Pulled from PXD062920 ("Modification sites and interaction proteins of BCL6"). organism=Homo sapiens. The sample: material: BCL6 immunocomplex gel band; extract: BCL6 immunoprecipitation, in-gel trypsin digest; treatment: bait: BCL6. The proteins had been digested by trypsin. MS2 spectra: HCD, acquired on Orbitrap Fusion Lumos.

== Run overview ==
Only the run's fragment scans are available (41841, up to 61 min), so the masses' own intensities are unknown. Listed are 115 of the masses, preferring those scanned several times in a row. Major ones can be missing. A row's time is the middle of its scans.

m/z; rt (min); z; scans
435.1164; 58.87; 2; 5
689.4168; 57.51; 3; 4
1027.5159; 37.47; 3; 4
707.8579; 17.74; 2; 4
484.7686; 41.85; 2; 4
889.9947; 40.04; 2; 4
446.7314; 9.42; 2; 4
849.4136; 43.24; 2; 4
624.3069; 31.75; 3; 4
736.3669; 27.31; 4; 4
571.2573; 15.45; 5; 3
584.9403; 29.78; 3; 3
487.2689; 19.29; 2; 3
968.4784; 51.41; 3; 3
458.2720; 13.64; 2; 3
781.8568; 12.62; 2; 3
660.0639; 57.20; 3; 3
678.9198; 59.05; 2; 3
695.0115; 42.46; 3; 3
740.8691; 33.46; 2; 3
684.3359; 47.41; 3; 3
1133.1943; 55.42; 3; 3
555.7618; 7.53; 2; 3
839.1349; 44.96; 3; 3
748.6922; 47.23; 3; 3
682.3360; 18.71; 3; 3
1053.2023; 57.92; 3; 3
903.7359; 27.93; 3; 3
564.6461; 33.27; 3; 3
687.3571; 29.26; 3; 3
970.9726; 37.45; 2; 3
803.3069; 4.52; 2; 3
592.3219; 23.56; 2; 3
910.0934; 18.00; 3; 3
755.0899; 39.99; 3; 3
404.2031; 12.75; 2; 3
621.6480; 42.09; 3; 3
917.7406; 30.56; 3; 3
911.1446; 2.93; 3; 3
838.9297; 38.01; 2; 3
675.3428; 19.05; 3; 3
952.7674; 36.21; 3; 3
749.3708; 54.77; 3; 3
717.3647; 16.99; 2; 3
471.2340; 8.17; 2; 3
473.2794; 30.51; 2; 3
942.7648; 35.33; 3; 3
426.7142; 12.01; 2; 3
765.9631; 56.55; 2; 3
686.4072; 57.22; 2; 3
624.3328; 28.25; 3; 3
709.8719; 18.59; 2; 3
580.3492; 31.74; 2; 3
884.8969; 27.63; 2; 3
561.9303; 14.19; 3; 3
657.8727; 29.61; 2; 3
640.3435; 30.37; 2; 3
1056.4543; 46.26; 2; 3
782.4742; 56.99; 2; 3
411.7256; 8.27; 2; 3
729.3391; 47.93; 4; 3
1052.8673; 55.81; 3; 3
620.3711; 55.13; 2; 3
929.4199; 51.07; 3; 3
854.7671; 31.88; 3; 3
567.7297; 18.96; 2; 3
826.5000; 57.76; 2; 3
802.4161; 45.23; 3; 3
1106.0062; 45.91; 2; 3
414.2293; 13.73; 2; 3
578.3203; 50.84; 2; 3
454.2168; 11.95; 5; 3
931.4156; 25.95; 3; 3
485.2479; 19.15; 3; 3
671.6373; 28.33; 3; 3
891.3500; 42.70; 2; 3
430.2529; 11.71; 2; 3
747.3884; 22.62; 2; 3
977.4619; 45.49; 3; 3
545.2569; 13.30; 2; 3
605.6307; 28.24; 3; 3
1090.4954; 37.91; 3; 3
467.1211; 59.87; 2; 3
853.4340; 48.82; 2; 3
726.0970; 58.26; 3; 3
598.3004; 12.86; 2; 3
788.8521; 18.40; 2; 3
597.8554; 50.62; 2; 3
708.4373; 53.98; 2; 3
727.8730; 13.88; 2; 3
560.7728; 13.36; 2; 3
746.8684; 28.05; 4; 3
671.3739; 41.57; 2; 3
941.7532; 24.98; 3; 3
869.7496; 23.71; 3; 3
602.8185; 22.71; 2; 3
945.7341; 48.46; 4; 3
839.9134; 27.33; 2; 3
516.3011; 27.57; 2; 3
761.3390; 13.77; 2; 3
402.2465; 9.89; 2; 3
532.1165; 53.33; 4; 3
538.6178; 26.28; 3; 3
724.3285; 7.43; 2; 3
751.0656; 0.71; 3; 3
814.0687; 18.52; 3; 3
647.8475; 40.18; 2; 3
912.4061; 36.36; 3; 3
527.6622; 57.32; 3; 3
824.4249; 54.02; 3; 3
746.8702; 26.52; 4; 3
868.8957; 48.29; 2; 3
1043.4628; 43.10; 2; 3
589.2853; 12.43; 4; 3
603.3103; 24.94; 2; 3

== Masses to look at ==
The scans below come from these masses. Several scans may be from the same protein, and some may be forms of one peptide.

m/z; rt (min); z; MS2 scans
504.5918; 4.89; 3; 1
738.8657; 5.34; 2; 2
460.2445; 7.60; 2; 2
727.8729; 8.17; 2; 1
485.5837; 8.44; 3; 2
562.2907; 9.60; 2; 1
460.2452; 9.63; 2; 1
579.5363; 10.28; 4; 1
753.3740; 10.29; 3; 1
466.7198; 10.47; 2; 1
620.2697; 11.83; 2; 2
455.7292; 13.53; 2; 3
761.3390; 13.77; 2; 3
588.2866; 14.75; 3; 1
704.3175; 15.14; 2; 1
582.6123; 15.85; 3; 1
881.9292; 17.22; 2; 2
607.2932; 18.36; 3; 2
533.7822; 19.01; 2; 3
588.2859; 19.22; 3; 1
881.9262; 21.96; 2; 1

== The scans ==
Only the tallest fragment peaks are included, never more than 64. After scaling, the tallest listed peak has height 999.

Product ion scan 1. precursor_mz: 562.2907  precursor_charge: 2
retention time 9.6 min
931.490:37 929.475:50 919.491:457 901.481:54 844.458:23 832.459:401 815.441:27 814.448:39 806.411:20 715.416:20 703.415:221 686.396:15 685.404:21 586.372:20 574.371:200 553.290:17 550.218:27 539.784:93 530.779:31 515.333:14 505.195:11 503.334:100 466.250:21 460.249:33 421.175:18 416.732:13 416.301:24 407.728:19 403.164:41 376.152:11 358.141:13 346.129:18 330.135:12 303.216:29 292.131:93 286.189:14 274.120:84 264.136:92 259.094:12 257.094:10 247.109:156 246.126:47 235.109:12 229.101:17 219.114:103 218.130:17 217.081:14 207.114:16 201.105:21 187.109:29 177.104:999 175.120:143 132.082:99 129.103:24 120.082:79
Assignments: 175.120 -> y1 +R, 303.216 -> y2 +K, 416.301 -> y3 +L, 503.334 -> y4 +S, 574.371 -> y5 +A, 703.415 -> y6 +E, 832.459 -> y7 +E, 416.732 -> y7++, 919.491 -> y8 +S, 460.249 -> y8++, 292.131 -> b2 +(cam)-FS, 421.175 -> b3 +E, 550.218 -> b4 +E, 286.189 -> y2-NH3, 685.404 -> y6-H2O, 814.448 -> y7-H2O, 407.728 -> y7-H2O++, 901.481 -> y8-H2O, 274.120 -> b2-H2O, 403.164 -> b3-H2O, 177.104 -> a1, 264.136 -> a2, 553.290 -> parent-H2O++, 259.094 -> internal EE, 330.135 -> internal EEA, 346.129 -> internal SEE, 120.082 -> immonium F
Sequence: (cam)-FSEEASLKR
Chance of being right: 75%
Alternatives: other (confidence 25%)
From: B-cell lymphoma 6 protein (BCL6, P41182), if the peptide is right

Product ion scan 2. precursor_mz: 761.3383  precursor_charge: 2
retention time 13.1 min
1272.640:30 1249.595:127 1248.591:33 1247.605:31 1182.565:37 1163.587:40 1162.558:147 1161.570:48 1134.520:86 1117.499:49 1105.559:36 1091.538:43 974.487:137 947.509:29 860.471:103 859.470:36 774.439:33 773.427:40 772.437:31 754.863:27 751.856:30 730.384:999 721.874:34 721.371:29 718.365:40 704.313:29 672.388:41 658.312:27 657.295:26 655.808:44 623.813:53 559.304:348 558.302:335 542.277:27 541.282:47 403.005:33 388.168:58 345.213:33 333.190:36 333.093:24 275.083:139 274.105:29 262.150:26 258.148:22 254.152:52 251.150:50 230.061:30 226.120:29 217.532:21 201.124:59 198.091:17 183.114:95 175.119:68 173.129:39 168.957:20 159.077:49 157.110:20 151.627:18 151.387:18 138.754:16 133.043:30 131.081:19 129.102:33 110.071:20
Assignments: 718.365 -> y6, 974.487 -> y9 +GAQ, 1134.520 -> y10 +C(cam), 1247.605 -> y11 +I, 275.083 -> b2 +C(cam)N, 388.168 -> b3 +I, 1117.499 -> y10-NH3, 133.043 -> a1
Sequence: C(cam)NIC(cam)GAQFNRPAN
Chance of being right: 70%
Alternatives: other (confidence 30%)
From: B-cell lymphoma 6 protein (BCL6, P41182), if the peptide is right

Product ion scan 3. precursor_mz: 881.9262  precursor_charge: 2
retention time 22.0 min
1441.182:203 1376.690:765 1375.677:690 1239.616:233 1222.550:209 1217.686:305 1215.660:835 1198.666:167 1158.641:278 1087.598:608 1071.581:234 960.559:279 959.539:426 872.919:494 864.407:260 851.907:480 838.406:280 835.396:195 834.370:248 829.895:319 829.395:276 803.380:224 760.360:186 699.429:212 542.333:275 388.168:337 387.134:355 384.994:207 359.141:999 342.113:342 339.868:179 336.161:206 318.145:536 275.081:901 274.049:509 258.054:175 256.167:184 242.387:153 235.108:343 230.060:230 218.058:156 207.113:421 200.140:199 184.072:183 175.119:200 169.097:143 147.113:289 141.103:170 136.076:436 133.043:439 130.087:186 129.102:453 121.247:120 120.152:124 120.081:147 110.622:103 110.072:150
Assignments: 147.113 -> y1 +K, 542.333 -> y5, 959.539 -> y8 +FNR, 1087.598 -> y9 +Q, 1158.641 -> y10 +A, 1215.660 -> y11 +G, 1375.677 -> y12 +C(cam), 275.081 -> b2 +C(cam)N, 388.168 -> b3 +I, 129.102 -> y1-H2O, 130.087 -> y1-NH3, 258.054 -> b2-NH3, 133.043 -> a1, 872.919 -> parent-H2O++, 120.081 -> immonium F, 1376.690 -> y12 isotope
Sequence: C(cam)NIC(cam)GAQFNRPANLK
Chance of being right: 99%
From: B-cell lymphoma 6 protein (BCL6, P41182)

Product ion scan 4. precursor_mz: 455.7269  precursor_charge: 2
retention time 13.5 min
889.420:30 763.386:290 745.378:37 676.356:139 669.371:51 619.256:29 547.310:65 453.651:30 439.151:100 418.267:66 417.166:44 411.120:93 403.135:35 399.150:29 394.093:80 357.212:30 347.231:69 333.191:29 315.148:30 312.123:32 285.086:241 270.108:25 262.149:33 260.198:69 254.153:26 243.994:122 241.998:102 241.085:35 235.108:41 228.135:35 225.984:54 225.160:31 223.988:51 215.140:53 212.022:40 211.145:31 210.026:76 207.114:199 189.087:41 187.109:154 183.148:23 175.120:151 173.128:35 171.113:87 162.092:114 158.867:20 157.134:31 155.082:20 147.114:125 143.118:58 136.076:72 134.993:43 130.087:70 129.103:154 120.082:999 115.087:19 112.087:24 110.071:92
Assignments: 147.114 -> y1 +K, 260.198 -> y2 +L, 347.231 -> y3 +S, 418.267 -> y4 +A, 547.310 -> y5 +E, 676.356 -> y6 +E, 763.386 -> y7 +S, 235.108 -> b2 +FS, 129.103 -> y1-H2O, 130.087 -> y1-NH3, 745.378 -> y7-H2O, 207.114 -> a2, 417.166 -> internal SEEA, 120.082 -> immonium F
Sequence: FSEEASLK
Chance of being right: 90%
From: B-cell lymphoma 6 protein (BCL6, P41182)

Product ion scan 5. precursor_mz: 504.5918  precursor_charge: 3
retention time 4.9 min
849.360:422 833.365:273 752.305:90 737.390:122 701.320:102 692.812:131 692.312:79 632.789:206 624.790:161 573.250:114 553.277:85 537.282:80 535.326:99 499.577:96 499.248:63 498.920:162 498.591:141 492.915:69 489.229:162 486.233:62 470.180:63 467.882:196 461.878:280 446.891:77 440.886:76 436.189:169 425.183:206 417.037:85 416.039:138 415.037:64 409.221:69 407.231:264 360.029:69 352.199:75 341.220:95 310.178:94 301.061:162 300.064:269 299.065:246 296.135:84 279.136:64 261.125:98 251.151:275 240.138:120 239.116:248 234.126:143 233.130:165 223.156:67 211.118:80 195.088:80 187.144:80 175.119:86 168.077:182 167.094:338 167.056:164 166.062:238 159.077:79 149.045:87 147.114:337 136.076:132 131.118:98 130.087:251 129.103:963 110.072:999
Assignments: 147.114 -> y1 +K, 310.178 -> y2 +Y, 407.231 -> y3 +P, 535.326 -> y4 +K, 737.390 -> y6 +SD, 195.088 -> b1 +(cam)-H, 296.135 -> b2 +T, 409.221 -> b3 +L, 537.282 -> b4 +Q, 489.229 -> b8++, 553.277 -> b9++ +K, 129.103 -> y1-H2O, 130.087 -> y1-NH3, 167.094 -> a1, 498.591 -> parent-H2O+++, 498.920 -> parent-NH3+++, 110.072 -> immonium H, 136.076 -> immonium Y
Sequence: (cam)-HTLQTHSDKPYK
Chance of being right: 50%
Alternatives: H(cam)TLQTHSDKPYK (confidence 35%); other (confidence 15%)
Too few site-determining ions to place the modification firmly.
From: B-cell lymphoma 6 protein (BCL6, P41182)

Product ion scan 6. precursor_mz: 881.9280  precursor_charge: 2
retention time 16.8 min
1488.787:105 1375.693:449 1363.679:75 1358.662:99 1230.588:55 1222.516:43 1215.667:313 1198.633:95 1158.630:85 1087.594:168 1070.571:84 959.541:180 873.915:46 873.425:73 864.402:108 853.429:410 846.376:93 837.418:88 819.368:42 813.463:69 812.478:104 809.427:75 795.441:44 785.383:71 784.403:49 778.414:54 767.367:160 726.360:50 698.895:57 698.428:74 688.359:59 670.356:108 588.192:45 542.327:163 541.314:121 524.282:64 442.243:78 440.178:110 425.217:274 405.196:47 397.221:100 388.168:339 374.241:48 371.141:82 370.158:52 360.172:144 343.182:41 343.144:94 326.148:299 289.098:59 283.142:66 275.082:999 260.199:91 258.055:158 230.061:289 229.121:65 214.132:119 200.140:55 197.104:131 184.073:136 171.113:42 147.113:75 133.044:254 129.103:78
Same precursor as scan 3, but 5 min earlier. The peaks in common include that scan's b3, y1, y5, y8, y9, y10, y11 and y12.
Assignments: 147.113 -> y1 +K, 260.199 -> y2 +L, 374.241 -> y3 +N, 542.327 -> y5 +PA, 698.428 -> y6 +R, 812.478 -> y7 +N, 959.541 -> y8 +F, 1087.594 -> y9 +Q, 1158.630 -> y10 +A, 1215.667 -> y11 +G, 1375.693 -> y12 +C(cam), 688.359 -> y12++, 1488.787 -> y13 +I, 275.082 -> b2 +C(cam)N, 388.168 -> b3 +I, 129.103 -> y1-H2O, 795.441 -> y7-NH3, 1070.571 -> y9-NH3, 1198.633 -> y11-NH3, 1358.662 -> y12-NH3, 258.055 -> b2-NH3, 370.158 -> b3-H2O, 371.141 -> b3-NH3, 588.192 -> b5-NH3, 133.044 -> a1, 360.172 -> a3, 873.425 -> parent-NH3++, 283.142 -> internal PAN, 289.098 -> internal C(cam)GA
Sequence: C(cam)NIC(cam)GAQFNRPANLK
Chance of being right: 99%
From: B-cell lymphoma 6 protein (BCL6, P41182)

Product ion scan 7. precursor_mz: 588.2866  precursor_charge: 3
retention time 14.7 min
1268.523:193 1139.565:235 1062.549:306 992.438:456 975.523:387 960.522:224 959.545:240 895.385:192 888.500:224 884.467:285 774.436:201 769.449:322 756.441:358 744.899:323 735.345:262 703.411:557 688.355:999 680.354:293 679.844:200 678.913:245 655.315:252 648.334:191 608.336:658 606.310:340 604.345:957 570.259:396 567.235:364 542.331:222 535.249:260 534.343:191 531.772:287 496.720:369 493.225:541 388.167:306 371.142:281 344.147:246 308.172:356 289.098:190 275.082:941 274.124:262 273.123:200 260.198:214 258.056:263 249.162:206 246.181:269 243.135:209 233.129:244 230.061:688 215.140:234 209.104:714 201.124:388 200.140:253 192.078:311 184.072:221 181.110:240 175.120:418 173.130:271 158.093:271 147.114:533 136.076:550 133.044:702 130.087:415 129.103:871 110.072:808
The same neutral mass as scan 3, in a different charge state, but 7 min earlier. Shared peaks include scan 3's b2, b3, y1, y5 and y8.
Assignments: 147.114 -> y1 +K, 260.198 -> y2 +L, 542.331 -> y5 +PAN, 959.545 -> y8 +FNR, 608.336 -> y11++ +GAQ, 688.355 -> y12++ +C(cam), 744.899 -> y13++ +I, 275.082 -> b2 +C(cam)N, 388.167 -> b3 +I, 129.103 -> y1-H2O, 130.087 -> y1-NH3, 679.844 -> y12-NH3++, 258.056 -> b2-NH3, 371.142 -> b3-NH3, 133.044 -> a1, 289.098 -> internal C(cam)GA
Sequence: C(cam)NIC(cam)GAQFNRPANLK
Chance of being right: 99%
From: B-cell lymphoma 6 protein (BCL6, P41182)

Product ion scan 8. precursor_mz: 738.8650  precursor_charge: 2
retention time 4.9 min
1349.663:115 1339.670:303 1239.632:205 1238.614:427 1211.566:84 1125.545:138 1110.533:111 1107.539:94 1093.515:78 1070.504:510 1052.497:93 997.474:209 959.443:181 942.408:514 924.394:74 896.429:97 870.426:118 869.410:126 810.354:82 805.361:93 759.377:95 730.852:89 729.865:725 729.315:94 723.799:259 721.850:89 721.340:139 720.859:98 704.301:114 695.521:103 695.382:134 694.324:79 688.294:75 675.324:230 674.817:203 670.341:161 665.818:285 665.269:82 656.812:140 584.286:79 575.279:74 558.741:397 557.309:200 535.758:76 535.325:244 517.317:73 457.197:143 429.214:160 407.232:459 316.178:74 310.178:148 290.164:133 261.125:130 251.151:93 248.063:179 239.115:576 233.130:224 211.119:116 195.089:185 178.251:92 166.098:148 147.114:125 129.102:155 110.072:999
Assignments: 147.114 -> y1 +K, 310.178 -> y2 +Y, 407.232 -> y3 +P, 535.325 -> y4 +K, 759.377 -> y6 +SD(na), 896.429 -> y7 +H, 997.474 -> y8 +T, 1125.545 -> y9 +Q, 1238.614 -> y10 +L, 1339.670 -> y11 +T, 670.341 -> y11++, 239.115 -> b2 +HT, 942.408 -> b8, 1070.504 -> b9 +K, 535.758 -> b9++, 584.286 -> b10++ +P, 665.818 -> b11++ +Y, 129.102 -> y1-H2O, 517.317 -> y4-H2O, 1107.539 -> y9-H2O, 924.394 -> b8-H2O, 1052.497 -> b9-H2O, 575.279 -> b10-H2O++, 656.812 -> b11-H2O++, 211.119 -> a2, 729.865 -> parent-H2O++, 233.130 -> internal PY-CO, 261.125 -> internal PY, 110.072 -> immonium H
Sequence: HTLQTHSDKPYK with a sodium ion in place of a proton (+21.982 Da); the site is not settled
Chance of being right: 90%
From: B-cell lymphoma 6 protein (BCL6, P41182)

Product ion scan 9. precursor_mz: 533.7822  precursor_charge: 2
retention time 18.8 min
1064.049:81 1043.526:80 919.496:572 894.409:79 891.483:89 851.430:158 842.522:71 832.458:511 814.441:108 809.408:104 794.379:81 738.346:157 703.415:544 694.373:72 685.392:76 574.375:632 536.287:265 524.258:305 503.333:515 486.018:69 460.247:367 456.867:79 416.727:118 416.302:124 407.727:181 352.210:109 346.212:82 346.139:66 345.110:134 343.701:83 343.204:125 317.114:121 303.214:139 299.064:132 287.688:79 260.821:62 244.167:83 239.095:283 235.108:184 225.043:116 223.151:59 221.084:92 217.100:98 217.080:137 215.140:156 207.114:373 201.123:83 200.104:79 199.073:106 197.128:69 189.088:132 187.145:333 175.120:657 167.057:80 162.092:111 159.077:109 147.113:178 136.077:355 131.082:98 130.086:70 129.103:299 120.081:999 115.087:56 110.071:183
Relative to scan 4, the neutral mass is about 156.11 Da heavier. The peaks in common include scan 4's b2. Shifted by that mass: that scan's y2 to 416.302 (y3 here), y3 to 503.333 (y4 here), y4 to 574.375 (y5 here), y5 to 703.415 (y6 here), y6 to 832.458 (y7 here).
Assignments: 175.120 -> y1 +R, 303.214 -> y2 +K, 416.302 -> y3 +L, 503.333 -> y4 +S, 574.375 -> y5 +A, 287.688 -> y5++, 703.415 -> y6 +E, 352.210 -> y6++, 832.458 -> y7 +E, 416.727 -> y7++, 919.496 -> y8 +S, 460.247 -> y8++, 235.108 -> b2 +FS, 685.392 -> y6-H2O, 343.204 -> y6-H2O++, 343.701 -> y6-NH3++, 814.441 -> y7-H2O, 407.727 -> y7-H2O++, 217.100 -> b2-H2O, 346.139 -> b3-H2O, 207.114 -> a2, 131.082 -> internal AS-CO, 159.077 -> internal AS, 201.123 -> internal SL, 120.081 -> immonium F
Sequence: FSEEASLKR
Chance of being right: 99%
From: B-cell lymphoma 6 protein (BCL6, P41182)

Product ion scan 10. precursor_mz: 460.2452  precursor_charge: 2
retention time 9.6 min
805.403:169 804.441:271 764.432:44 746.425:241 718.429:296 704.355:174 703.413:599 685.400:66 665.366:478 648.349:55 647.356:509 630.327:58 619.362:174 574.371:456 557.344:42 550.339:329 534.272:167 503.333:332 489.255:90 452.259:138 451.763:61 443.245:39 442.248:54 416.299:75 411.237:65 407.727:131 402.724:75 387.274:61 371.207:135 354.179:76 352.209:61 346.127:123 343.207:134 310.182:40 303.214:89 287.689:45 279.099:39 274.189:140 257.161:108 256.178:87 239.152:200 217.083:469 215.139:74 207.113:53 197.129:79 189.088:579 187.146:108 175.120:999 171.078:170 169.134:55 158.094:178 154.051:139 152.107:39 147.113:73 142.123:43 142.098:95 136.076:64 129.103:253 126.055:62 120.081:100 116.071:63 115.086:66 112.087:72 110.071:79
Compared with scan 9, this peptide measures about 147.07 Da lighter. Shared peaks include that scan's y1, y2, y3, y4, y5, y5++, y6 and y6++.
Assignments: 175.120 -> y1 +R, 303.214 -> y2 +K, 416.299 -> y3 +L, 503.333 -> y4 +S, 574.371 -> y5 +A, 287.689 -> y5++, 703.413 -> y6 +E, 352.209 -> y6++, 217.083 -> b2 +SE, 346.127 -> b3 +E, 158.094 -> y1-NH3, 557.344 -> y5-NH3, 685.400 -> y6-H2O, 343.207 -> y6-H2O++, 407.727 -> y7-H2O++, 189.088 -> a2, 112.087 -> immonium R-NH3
Sequence: SEEASLKR
Chance of being right: 99%
From: B-cell lymphoma 6 protein (BCL6, P41182)

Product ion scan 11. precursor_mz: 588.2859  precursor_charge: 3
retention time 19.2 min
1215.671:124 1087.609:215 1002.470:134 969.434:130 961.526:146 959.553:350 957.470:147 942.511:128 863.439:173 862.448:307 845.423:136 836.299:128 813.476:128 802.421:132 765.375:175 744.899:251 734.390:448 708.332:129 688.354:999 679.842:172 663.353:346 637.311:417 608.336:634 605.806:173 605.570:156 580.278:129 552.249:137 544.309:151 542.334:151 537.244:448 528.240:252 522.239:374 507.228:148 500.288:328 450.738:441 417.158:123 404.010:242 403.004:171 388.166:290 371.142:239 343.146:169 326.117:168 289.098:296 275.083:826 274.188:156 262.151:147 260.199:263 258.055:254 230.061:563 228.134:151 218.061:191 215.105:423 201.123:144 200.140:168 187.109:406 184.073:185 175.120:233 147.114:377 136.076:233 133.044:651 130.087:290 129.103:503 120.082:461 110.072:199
Same neutral mass as scan 3, at another charge, but 3 min earlier. The peaks in common include that scan's b2, b3, y1, y5, y8, y9 and y11.
Assignments: 147.114 -> y1 +K, 260.199 -> y2 +L, 542.334 -> y5 +PAN, 959.553 -> y8 +FNR, 1087.609 -> y9 +Q, 544.309 -> y9++, 1215.671 -> y11 +GA, 608.336 -> y11++, 688.354 -> y12++ +C(cam), 744.899 -> y13++ +I, 275.083 -> b2 +C(cam)N, 388.166 -> b3 +I, 129.103 -> y1-H2O, 130.087 -> y1-NH3, 679.842 -> y12-NH3++, 258.055 -> b2-NH3, 371.142 -> b3-NH3, 133.044 -> a1, 289.098 -> internal C(cam)GA, 417.158 -> internal C(cam)GAQ, 120.082 -> immonium F
Sequence: C(cam)NIC(cam)GAQFNRPANLK
Chance of being right: 99%
From: B-cell lymphoma 6 protein (BCL6, P41182)

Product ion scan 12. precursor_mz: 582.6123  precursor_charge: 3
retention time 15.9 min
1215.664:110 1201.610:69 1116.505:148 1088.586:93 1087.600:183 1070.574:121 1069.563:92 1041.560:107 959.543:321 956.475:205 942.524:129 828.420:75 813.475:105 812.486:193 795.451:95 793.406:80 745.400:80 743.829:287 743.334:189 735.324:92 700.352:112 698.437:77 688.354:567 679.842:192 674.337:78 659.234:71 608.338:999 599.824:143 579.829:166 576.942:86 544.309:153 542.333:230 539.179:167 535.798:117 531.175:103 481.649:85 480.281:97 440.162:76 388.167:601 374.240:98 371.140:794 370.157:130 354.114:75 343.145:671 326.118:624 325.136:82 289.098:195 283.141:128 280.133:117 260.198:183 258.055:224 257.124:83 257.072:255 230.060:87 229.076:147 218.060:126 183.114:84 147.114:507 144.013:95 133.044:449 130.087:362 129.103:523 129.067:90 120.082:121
Relative to scan 11, the neutral mass is about 17.02 Da lighter. Shared peaks include scan 11's y2, y5, y8, y9, y9++, y11, y11++ and y12++. Moved by the same mass: that scan's b2 to 258.055, b3 to 371.140.
Assignments: 147.114 -> y1 +K, 260.198 -> y2 +L, 374.240 -> y3 +N, 542.333 -> y5 +PA, 698.437 -> y6 +R, 812.486 -> y7 +N, 959.543 -> y8 +F, 480.281 -> y8++, 1087.600 -> y9 +Q, 544.309 -> y9++, 579.829 -> y10++ +A, 1215.664 -> y11 +G, 608.338 -> y11++, 688.354 -> y12++ +C(cam), 793.406 -> y14++ +N(-nh3)I, 258.055 -> b2 +C(cam)N(-nh3), 371.140 -> b3 +I, 531.175 -> b4 +C(cam), 659.234 -> b6 +GA, 743.829 -> b13++, 129.103 -> y1-H2O, 130.087 -> y1-NH3, 795.451 -> y7-NH3, 942.524 -> y8-NH3, 1070.574 -> y9-NH3, 535.798 -> y9-NH3++, 599.824 -> y11-NH3++, 679.842 -> y12-NH3++, 354.114 -> b3-NH3, 735.324 -> b13-NH3++, 133.044 -> a1, 230.060 -> a2, 343.145 -> a3, 576.942 -> parent-NH3+++, 129.067 -> internal GA, 218.060 -> internal C(cam)G, 283.141 -> internal PAN, 289.098 -> internal C(cam)GA, 120.082 -> immonium F
Sequence: C(cam)N(-nh3)IC(cam)GAQFNRPANLK
Chance of being right: 75%
Alternatives: other (confidence 25%)
From: B-cell lymphoma 6 protein (BCL6, P41182), if the peptide is right

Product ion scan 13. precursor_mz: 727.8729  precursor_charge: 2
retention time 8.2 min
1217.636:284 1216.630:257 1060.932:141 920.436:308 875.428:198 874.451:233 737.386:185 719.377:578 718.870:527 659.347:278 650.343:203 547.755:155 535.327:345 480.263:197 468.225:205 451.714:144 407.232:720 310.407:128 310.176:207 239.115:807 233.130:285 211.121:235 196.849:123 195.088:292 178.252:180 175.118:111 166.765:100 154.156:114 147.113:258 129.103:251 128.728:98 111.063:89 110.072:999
Against scan 8, this peptide measures about 21.98 Da lighter. Recurring here: that scan's b2, y1, y2, y3 and y4. Shifted by that mass, divided by the ion's charge: scan 8's b8 to 920.436, y6 to 737.386, y7 to 874.451, y10 to 1216.630, y11++ to 659.347.
Assignments: 147.113 -> y1 +K, 310.176 -> y2 +Y, 407.232 -> y3 +P, 535.327 -> y4 +K, 650.343 -> y5 +D, 737.386 -> y6 +S, 874.451 -> y7 +H, 1216.630 -> y10 +LQT, 659.347 -> y11++ +T, 239.115 -> b2 +HT, 480.263 -> b4 +LQ, 920.436 -> b8, 129.103 -> y1-H2O, 719.377 -> y6-H2O, 451.714 -> b8-H2O++, 211.121 -> a2, 718.870 -> parent-H2O++, 468.225 -> internal HSDK, 110.072 -> immonium H, 1217.636 -> y10 isotope
Sequence: HTLQTHSDKPYK
Chance of being right: 99%
From: B-cell lymphoma 6 protein (BCL6, P41182)

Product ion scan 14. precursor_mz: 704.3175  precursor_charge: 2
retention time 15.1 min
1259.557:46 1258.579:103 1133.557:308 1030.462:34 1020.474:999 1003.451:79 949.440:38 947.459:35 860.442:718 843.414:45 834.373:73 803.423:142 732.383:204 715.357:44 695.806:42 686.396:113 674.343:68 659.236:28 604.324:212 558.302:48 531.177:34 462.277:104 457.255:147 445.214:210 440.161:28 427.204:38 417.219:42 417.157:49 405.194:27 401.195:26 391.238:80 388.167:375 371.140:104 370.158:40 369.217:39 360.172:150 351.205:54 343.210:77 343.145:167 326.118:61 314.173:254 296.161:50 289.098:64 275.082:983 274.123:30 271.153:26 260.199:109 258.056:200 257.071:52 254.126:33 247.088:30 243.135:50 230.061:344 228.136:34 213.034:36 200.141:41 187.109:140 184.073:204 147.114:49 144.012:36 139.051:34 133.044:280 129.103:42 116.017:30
Against scan 11, the neutral mass is about 355.22 Da lighter. The peaks in common include scan 11's b2 and b3. Shifted by that mass: scan 11's y8 to 604.324 (y5 here), y9 to 732.383 (y6 here), y11 to 860.442 (y8 here).
Assignments: 187.109 -> y2 +PA, 343.210 -> y3 +R, 457.255 -> y4 +N, 604.324 -> y5 +F, 732.383 -> y6 +Q, 803.423 -> y7 +A, 860.442 -> y8 +G, 1020.474 -> y9 +C(cam), 1133.557 -> y10 +I, 275.082 -> b2 +C(cam)N, 388.167 -> b3 +I, 715.357 -> y6-NH3, 843.414 -> y8-NH3, 1003.451 -> y9-NH3, 257.071 -> b2-H2O, 258.056 -> b2-NH3, 370.158 -> b3-H2O, 371.140 -> b3-NH3, 531.177 -> b4-NH3, 659.236 -> b6-NH3, 133.044 -> a1, 247.088 -> a2, 360.172 -> a3, 695.806 -> parent-NH3++, 200.141 -> internal NI-CO, 228.136 -> internal NI, 271.153 -> internal NR, 274.123 -> internal IC(cam), 289.098 -> internal C(cam)GA, 417.157 -> internal C(cam)GAQ
Sequence: C(cam)NIC(cam)GAQFNRPA
Chance of being right: 99%
From: B-cell lymphoma 6 protein (BCL6, P41182)

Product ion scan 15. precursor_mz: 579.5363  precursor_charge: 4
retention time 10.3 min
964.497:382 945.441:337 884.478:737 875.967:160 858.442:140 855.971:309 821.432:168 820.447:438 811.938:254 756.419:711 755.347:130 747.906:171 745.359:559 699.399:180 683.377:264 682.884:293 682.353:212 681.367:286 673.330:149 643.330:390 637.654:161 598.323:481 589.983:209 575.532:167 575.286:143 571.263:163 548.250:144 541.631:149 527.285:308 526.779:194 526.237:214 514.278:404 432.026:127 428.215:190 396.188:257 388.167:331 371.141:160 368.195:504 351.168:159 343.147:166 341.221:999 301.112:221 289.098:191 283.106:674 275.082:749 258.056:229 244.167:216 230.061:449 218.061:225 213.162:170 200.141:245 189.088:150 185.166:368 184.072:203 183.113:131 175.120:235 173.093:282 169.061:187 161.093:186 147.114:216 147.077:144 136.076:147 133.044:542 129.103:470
Against scan 6, this peptide measures about 552.27 Da heavier. Recurring here: scan 6's b2 and b3. Shifted by that mass, divided by the ion's charge: that scan's y1 to 699.399 (y5 here), y12++ to 964.497 (y16++ here).
Assignments: 175.120 -> y1 +R, 514.278 -> y4 +THT, 699.399 -> y5 +K(cam), 682.884 -> y11++, 756.419 -> y12++ +F, 820.447 -> y13++ +Q, 855.971 -> y14++ +A, 884.478 -> y15++ +G, 589.983 -> y15+++, 964.497 -> y16++ +C(cam), 643.330 -> y16+++, 275.082 -> b2 +C(cam)N, 388.167 -> b3 +I, 747.906 -> y12-NH3++, 811.938 -> y13-NH3++, 875.967 -> y15-NH3++, 258.056 -> b2-NH3, 371.141 -> b3-NH3, 133.044 -> a1, 575.286 -> parent-NH3++++, 218.061 -> internal C(cam)G, 289.098 -> internal C(cam)GA, 575.532 -> parent-NH3++++ isotope
Sequence: C(cam)NIC(cam)GAQFNRPANLK(cam)THTR
Chance of being right: 85%
Alternatives: other (confidence 15%)
From: B-cell lymphoma 6 protein (BCL6, P41182)

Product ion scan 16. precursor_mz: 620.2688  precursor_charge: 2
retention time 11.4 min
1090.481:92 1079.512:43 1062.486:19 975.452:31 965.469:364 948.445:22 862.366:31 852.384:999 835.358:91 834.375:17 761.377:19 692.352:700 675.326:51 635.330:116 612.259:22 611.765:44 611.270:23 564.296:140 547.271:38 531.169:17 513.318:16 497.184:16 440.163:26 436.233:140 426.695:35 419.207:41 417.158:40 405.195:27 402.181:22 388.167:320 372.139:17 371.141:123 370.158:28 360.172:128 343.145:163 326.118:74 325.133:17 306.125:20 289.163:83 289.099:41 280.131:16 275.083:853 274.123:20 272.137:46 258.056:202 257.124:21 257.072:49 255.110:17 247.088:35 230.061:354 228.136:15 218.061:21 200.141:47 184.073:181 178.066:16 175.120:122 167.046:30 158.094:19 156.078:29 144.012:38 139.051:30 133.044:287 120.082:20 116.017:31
Against scan 14, this peptide measures about 168.10 Da lighter. The peaks in common include scan 14's b2 and b3. Moved by the same mass: scan 14's y4 to 289.163 (y2 here), y5 to 436.233 (y3 here), y6 to 564.296 (y4 here), y7 to 635.330 (y5 here), y8 to 692.352 (y6 here).
Assignments: 175.120 -> y1 +R, 289.163 -> y2 +N, 436.233 -> y3 +F, 564.296 -> y4 +Q, 635.330 -> y5 +A, 692.352 -> y6 +G, 852.384 -> y7 +C(cam), 426.695 -> y7++, 965.469 -> y8 +I, 1079.512 -> y9 +N, 275.083 -> b2 +C(cam)N, 388.167 -> b3 +I, 158.094 -> y1-NH3, 272.137 -> y2-NH3, 419.207 -> y3-NH3, 547.271 -> y4-NH3, 675.326 -> y6-NH3, 835.358 -> y7-NH3, 948.445 -> y8-NH3, 1062.486 -> y9-NH3, 257.072 -> b2-H2O, 258.056 -> b2-NH3, 370.158 -> b3-H2O, 371.141 -> b3-NH3, 531.169 -> b4-NH3, 133.044 -> a1, 247.088 -> a2, 360.172 -> a3, 611.270 -> parent-H2O++, 611.765 -> parent-NH3++, 200.141 -> internal NI-CO, 218.061 -> internal C(cam)G, 228.136 -> internal NI, 257.124 -> internal GAQ, 274.123 -> internal IC(cam), 289.099 -> internal C(cam)GA, 402.181 -> internal IC(cam)GA, 417.158 -> internal C(cam)GAQ, 120.082 -> immonium F
Sequence: C(cam)NIC(cam)GAQFNR
Chance of being right: 99%
From: B-cell lymphoma 6 protein (BCL6, P41182)

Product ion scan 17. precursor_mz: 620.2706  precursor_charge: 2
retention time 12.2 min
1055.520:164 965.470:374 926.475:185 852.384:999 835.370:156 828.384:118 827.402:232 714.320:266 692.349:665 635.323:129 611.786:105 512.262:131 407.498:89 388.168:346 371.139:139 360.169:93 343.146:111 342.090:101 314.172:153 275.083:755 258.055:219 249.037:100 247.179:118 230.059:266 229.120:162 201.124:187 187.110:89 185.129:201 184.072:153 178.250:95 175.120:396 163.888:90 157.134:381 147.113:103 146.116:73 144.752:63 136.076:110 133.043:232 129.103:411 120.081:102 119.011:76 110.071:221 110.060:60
The same precursor as scan 16. Recurring here: that scan's b2, b3, y1, y6, y7 and y8.
Assignments: 175.120 -> y1 +R, 692.349 -> y6, 852.384 -> y7 +C(cam), 965.470 -> y8 +I, 275.083 -> b2 +C(cam)N, 388.168 -> b3 +I, 258.055 -> b2-NH3, 371.139 -> b3-NH3, 133.043 -> a1, 360.169 -> a3, 120.081 -> immonium F
Sequence: C(cam)NIC(cam)GAQFNR
Chance of being right: 99%
From: B-cell lymphoma 6 protein (BCL6, P41182)

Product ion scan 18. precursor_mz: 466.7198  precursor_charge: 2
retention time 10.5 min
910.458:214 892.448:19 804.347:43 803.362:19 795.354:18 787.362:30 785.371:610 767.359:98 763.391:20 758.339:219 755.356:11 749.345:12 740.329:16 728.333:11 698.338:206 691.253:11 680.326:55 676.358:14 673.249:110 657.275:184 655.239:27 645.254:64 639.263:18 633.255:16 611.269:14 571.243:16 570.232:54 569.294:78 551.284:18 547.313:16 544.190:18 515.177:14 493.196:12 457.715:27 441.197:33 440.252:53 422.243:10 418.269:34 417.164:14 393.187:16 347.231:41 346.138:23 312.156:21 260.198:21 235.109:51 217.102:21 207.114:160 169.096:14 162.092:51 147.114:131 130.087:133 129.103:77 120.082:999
Against scan 4, this peptide measures about 21.99 Da heavier. Recurring here: that scan's b2, y1, y2, y3 and y4. Shifted by that mass: scan 4's y5 to 569.294, y6 to 698.338, y7 to 785.371.
Assignments: 147.114 -> y1 +K, 260.198 -> y2 +L, 347.231 -> y3 +S, 418.269 -> y4 +A, 569.294 -> y5 +E(na), 698.338 -> y6 +E, 785.371 -> y7 +S, 393.187 -> y7++, 235.109 -> b2 +FS, 515.177 -> b4 +EE(na), 673.249 -> b6 +AS, 129.103 -> y1-H2O, 130.087 -> y1-NH3, 551.284 -> y5-H2O, 680.326 -> y6-H2O, 767.359 -> y7-H2O, 655.239 -> b6-H2O, 207.114 -> a2, 645.254 -> a6, 457.715 -> parent-H2O++, 120.082 -> immonium F
Sequence: FSEEASLK and a sodium ion in place of a proton (+21.982 Da), position not fixed by the fragments
Chance of being right: 90%
From: B-cell lymphoma 6 protein (BCL6, P41182)

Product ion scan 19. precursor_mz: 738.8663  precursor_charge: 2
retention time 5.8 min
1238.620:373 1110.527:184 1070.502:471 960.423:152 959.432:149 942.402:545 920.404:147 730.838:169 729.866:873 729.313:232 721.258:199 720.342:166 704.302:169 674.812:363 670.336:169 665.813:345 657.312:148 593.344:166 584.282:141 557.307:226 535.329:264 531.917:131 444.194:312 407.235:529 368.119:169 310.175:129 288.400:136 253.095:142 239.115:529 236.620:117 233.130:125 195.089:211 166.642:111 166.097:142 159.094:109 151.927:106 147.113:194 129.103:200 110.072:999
Same precursor as scan 8. Shared peaks include that scan's b10++, b11++, y1, y2, y3, y4, y10 and y11++.
Assignments: 147.113 -> y1 +K, 310.175 -> y2 +Y, 407.235 -> y3 +P, 535.329 -> y4 +K, 1238.620 -> y10, 670.336 -> y11++ +T, 239.115 -> b2 +HT, 942.402 -> b8, 1070.502 -> b9 +K, 584.282 -> b10++ +P, 665.813 -> b11++ +Y, 129.103 -> y1-H2O, 729.866 -> parent-H2O++, 110.072 -> immonium H
Sequence: HTLQTHSDKPYK plus a sodium ion in place of a proton (+21.982 Da), site not determined
Chance of being right: 90%
From: B-cell lymphoma 6 protein (BCL6, P41182)

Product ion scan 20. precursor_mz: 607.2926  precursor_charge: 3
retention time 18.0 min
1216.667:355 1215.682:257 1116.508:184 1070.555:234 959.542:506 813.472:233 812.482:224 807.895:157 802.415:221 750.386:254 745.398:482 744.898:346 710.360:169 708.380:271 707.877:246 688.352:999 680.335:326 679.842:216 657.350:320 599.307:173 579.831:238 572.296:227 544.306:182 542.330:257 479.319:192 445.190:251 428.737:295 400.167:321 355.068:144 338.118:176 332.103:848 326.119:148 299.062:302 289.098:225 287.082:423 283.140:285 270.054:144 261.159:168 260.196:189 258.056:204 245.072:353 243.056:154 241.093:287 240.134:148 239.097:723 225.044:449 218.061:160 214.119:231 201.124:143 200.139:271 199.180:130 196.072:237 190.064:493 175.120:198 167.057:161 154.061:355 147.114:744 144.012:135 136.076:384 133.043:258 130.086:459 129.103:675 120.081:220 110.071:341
Relative to scan 6, the neutral mass is about 57.01 Da heavier. Shared peaks include scan 6's y1, y2, y5, y7, y8, y11 and y12++. Moved by the same mass: that scan's b2 to 332.103, b3 to 445.190.
Assignments: 147.114 -> y1 +K, 260.196 -> y2 +L, 542.330 -> y5 +PAN, 812.482 -> y7 +NR, 959.542 -> y8 +F, 544.306 -> y9++ +Q, 579.831 -> y10++ +A, 1215.682 -> y11 +G, 688.352 -> y12++ +C(cam), 744.898 -> y13++ +I, 218.061 -> b1 +(cam)-C(cam), 332.103 -> b2 +N, 445.190 -> b3 +I, 129.103 -> y1-H2O, 130.086 -> y1-NH3, 679.842 -> y12-NH3++, 190.064 -> a1, 283.140 -> internal PAN, 289.098 -> internal C(cam)GA, 120.081 -> immonium F, 133.043 -> immonium C(cam), 745.398 -> y13++ isotope
Sequence: (cam)-C(cam)NIC(cam)GAQFNRPANLK
Chance of being right: 90%
From: B-cell lymphoma 6 protein (BCL6, P41182)

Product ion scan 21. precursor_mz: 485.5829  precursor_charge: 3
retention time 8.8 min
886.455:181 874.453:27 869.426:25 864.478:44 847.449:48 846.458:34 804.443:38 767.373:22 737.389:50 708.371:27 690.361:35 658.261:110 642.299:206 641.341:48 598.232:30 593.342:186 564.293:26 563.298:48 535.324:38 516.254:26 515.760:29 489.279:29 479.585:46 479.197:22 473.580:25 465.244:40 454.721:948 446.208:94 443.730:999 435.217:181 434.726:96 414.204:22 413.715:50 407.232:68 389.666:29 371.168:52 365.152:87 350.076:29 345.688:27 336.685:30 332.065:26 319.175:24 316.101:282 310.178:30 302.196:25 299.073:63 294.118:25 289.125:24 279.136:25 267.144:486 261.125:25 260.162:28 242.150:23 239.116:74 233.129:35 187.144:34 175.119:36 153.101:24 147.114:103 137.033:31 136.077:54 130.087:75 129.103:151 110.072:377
The same neutral mass as scan 13, at another charge. Recurring here: scan 13's b2, y1, y2, y3, y4, y6 and y7.
Assignments: 147.114 -> y1 +K, 310.178 -> y2 +Y, 407.232 -> y3 +P, 535.324 -> y4 +K, 737.389 -> y6 +SD, 874.453 -> y7 +H, 239.116 -> b2 +HT, 129.103 -> y1-H2O, 130.087 -> y1-NH3, 563.298 -> b5-H2O, 515.760 -> b9-H2O++, 516.254 -> b9-NH3++, 564.293 -> b10-H2O++, 479.585 -> parent-H2O+++, 110.072 -> immonium H, 136.077 -> immonium Y
Sequence: HTLQTHSDKPYK
Chance of being right: 99%
From: B-cell lymphoma 6 protein (BCL6, P41182)

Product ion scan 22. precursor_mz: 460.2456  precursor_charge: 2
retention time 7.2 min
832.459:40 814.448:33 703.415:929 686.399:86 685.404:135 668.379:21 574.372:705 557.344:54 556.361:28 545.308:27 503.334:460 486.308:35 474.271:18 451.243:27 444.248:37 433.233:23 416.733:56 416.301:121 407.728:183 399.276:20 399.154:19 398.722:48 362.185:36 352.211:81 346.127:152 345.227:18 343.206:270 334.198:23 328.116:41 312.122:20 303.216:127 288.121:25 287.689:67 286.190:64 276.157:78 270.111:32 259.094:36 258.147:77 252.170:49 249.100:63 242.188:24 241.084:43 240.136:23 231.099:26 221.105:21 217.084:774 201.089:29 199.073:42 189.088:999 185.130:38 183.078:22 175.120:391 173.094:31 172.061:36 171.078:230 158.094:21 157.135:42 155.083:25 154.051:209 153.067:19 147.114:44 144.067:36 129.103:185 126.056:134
The same precursor as scan 10, but 2 min earlier. Shared peaks include that scan's y1, y2, y3, y4, y5, y5++, y6 and y6++.
Assignments: 175.120 -> y1 +R, 303.216 -> y2 +K, 416.301 -> y3 +L, 503.334 -> y4 +S, 252.170 -> y4++, 574.372 -> y5 +A, 287.689 -> y5++, 703.415 -> y6 +E, 352.211 -> y6++, 832.459 -> y7 +E, 416.733 -> y7++, 217.084 -> b2 +SE, 346.127 -> b3 +E, 158.094 -> y1-NH3, 286.190 -> y2-NH3, 399.276 -> y3-NH3, 486.308 -> y4-NH3, 556.361 -> y5-H2O, 557.344 -> y5-NH3, 685.404 -> y6-H2O, 343.206 -> y6-H2O++, 814.448 -> y7-H2O, 407.728 -> y7-H2O++, 199.073 -> b2-H2O, 328.116 -> b3-H2O, 399.154 -> b4-H2O, 189.088 -> a2, 451.243 -> parent-H2O++, 173.094 -> internal EA-CO, 183.078 -> internal EA-H2O, 201.089 -> internal EA, 231.099 -> internal EE-CO, 241.084 -> internal EE-H2O, 242.188 -> internal LK, 259.094 -> internal EE, 270.111 -> internal EAS-H2O, 288.121 -> internal EAS
Sequence: SEEASLKR
Chance of being right: 99%
From: B-cell lymphoma 6 protein (BCL6, P41182)

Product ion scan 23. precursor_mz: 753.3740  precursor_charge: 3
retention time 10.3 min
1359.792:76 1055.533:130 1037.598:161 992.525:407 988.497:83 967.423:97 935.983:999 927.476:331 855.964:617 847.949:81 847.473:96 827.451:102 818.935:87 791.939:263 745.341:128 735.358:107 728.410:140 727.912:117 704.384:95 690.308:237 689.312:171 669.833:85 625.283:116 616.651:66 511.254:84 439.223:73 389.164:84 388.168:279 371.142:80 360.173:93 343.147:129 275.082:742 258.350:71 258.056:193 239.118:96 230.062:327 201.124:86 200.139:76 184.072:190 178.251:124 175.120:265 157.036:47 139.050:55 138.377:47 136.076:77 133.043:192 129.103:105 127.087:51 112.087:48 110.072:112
Compared with scan 15, the neutral mass is about 57.02 Da lighter. The peaks in common include scan 15's b2, b3 and y1. Moved by the same mass, divided by the ion's charge: scan 15's y12++ to 727.912, y13++ to 791.939, y14++ to 827.451, y15++ to 855.964, y16++ to 935.983.
Assignments: 175.120 -> y1 +R, 1037.598 -> y9, 727.912 -> y12++ +FNR, 791.939 -> y13++ +Q, 827.451 -> y14++ +A, 855.964 -> y15++ +G, 935.983 -> y16++ +C(cam), 992.525 -> y17++ +I, 275.082 -> b2 +C(cam)N, 388.168 -> b3 +I, 818.935 -> y14-NH3++, 927.476 -> y16-NH3++, 258.056 -> b2-NH3, 371.142 -> b3-NH3, 133.043 -> a1, 360.173 -> a3, 239.118 -> internal TH, 110.072 -> immonium H, 112.087 -> immonium R-NH3, 728.410 -> y12++ isotope
Sequence: C(cam)NIC(cam)GAQFNRPANLKTHTR
Chance of being right: 90%
From: B-cell lymphoma 6 protein (BCL6, P41182)

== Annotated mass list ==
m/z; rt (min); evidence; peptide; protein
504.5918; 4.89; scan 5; (cam)-HTLQTHSDKPYK (site uncertain); BCL6
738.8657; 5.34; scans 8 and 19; HTLQTHSDKPYK with a sodium ion in place of a proton (+21.982 Da) (unlocalised); BCL6
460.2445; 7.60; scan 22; SEEASLKR; BCL6
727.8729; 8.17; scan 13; HTLQTHSDKPYK; BCL6
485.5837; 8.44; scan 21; HTLQTHSDKPYK; BCL6
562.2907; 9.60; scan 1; (cam)-FSEEASLKR (uncertain); BCL6, if the peptide is right
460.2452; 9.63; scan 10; SEEASLKR; BCL6
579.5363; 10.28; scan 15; C(cam)NIC(cam)GAQFNRPANLK(cam)THTR; BCL6
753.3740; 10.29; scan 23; C(cam)NIC(cam)GAQFNRPANLKTHTR; BCL6
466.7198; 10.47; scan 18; FSEEASLK and a sodium ion in place of a proton (+21.982 Da), position not fixed by the fragments; BCL6
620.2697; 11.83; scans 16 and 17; C(cam)NIC(cam)GAQFNR; BCL6
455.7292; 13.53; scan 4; FSEEASLK; BCL6
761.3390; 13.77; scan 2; C(cam)NIC(cam)GAQFNRPAN (uncertain); BCL6, if the peptide is right
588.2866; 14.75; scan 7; C(cam)NIC(cam)GAQFNRPANLK; BCL6
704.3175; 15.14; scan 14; C(cam)NIC(cam)GAQFNRPA; BCL6
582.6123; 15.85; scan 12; C(cam)N(-nh3)IC(cam)GAQFNRPANLK (uncertain); BCL6, if the peptide is right
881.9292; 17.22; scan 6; C(cam)NIC(cam)GAQFNRPANLK; BCL6
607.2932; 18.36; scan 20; (cam)-C(cam)NIC(cam)GAQFNRPANLK; BCL6
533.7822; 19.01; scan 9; FSEEASLKR; BCL6
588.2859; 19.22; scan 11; C(cam)NIC(cam)GAQFNRPANLK; BCL6
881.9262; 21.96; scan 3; C(cam)NIC(cam)GAQFNRPANLK; BCL6

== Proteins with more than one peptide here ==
- Scans 3, 4, 5, 6, 7, 8, 9, 10, 11, 13, 14, 15, 16, 17, 18, 19, 20, 21, 22 and 23: 8 peptides of B-cell lymphoma 6 protein (BCL6, P41182). These scans cover residues 527-547 and 576-594 of its 706 residues. Scans 1, 2 and 12 may belong here too.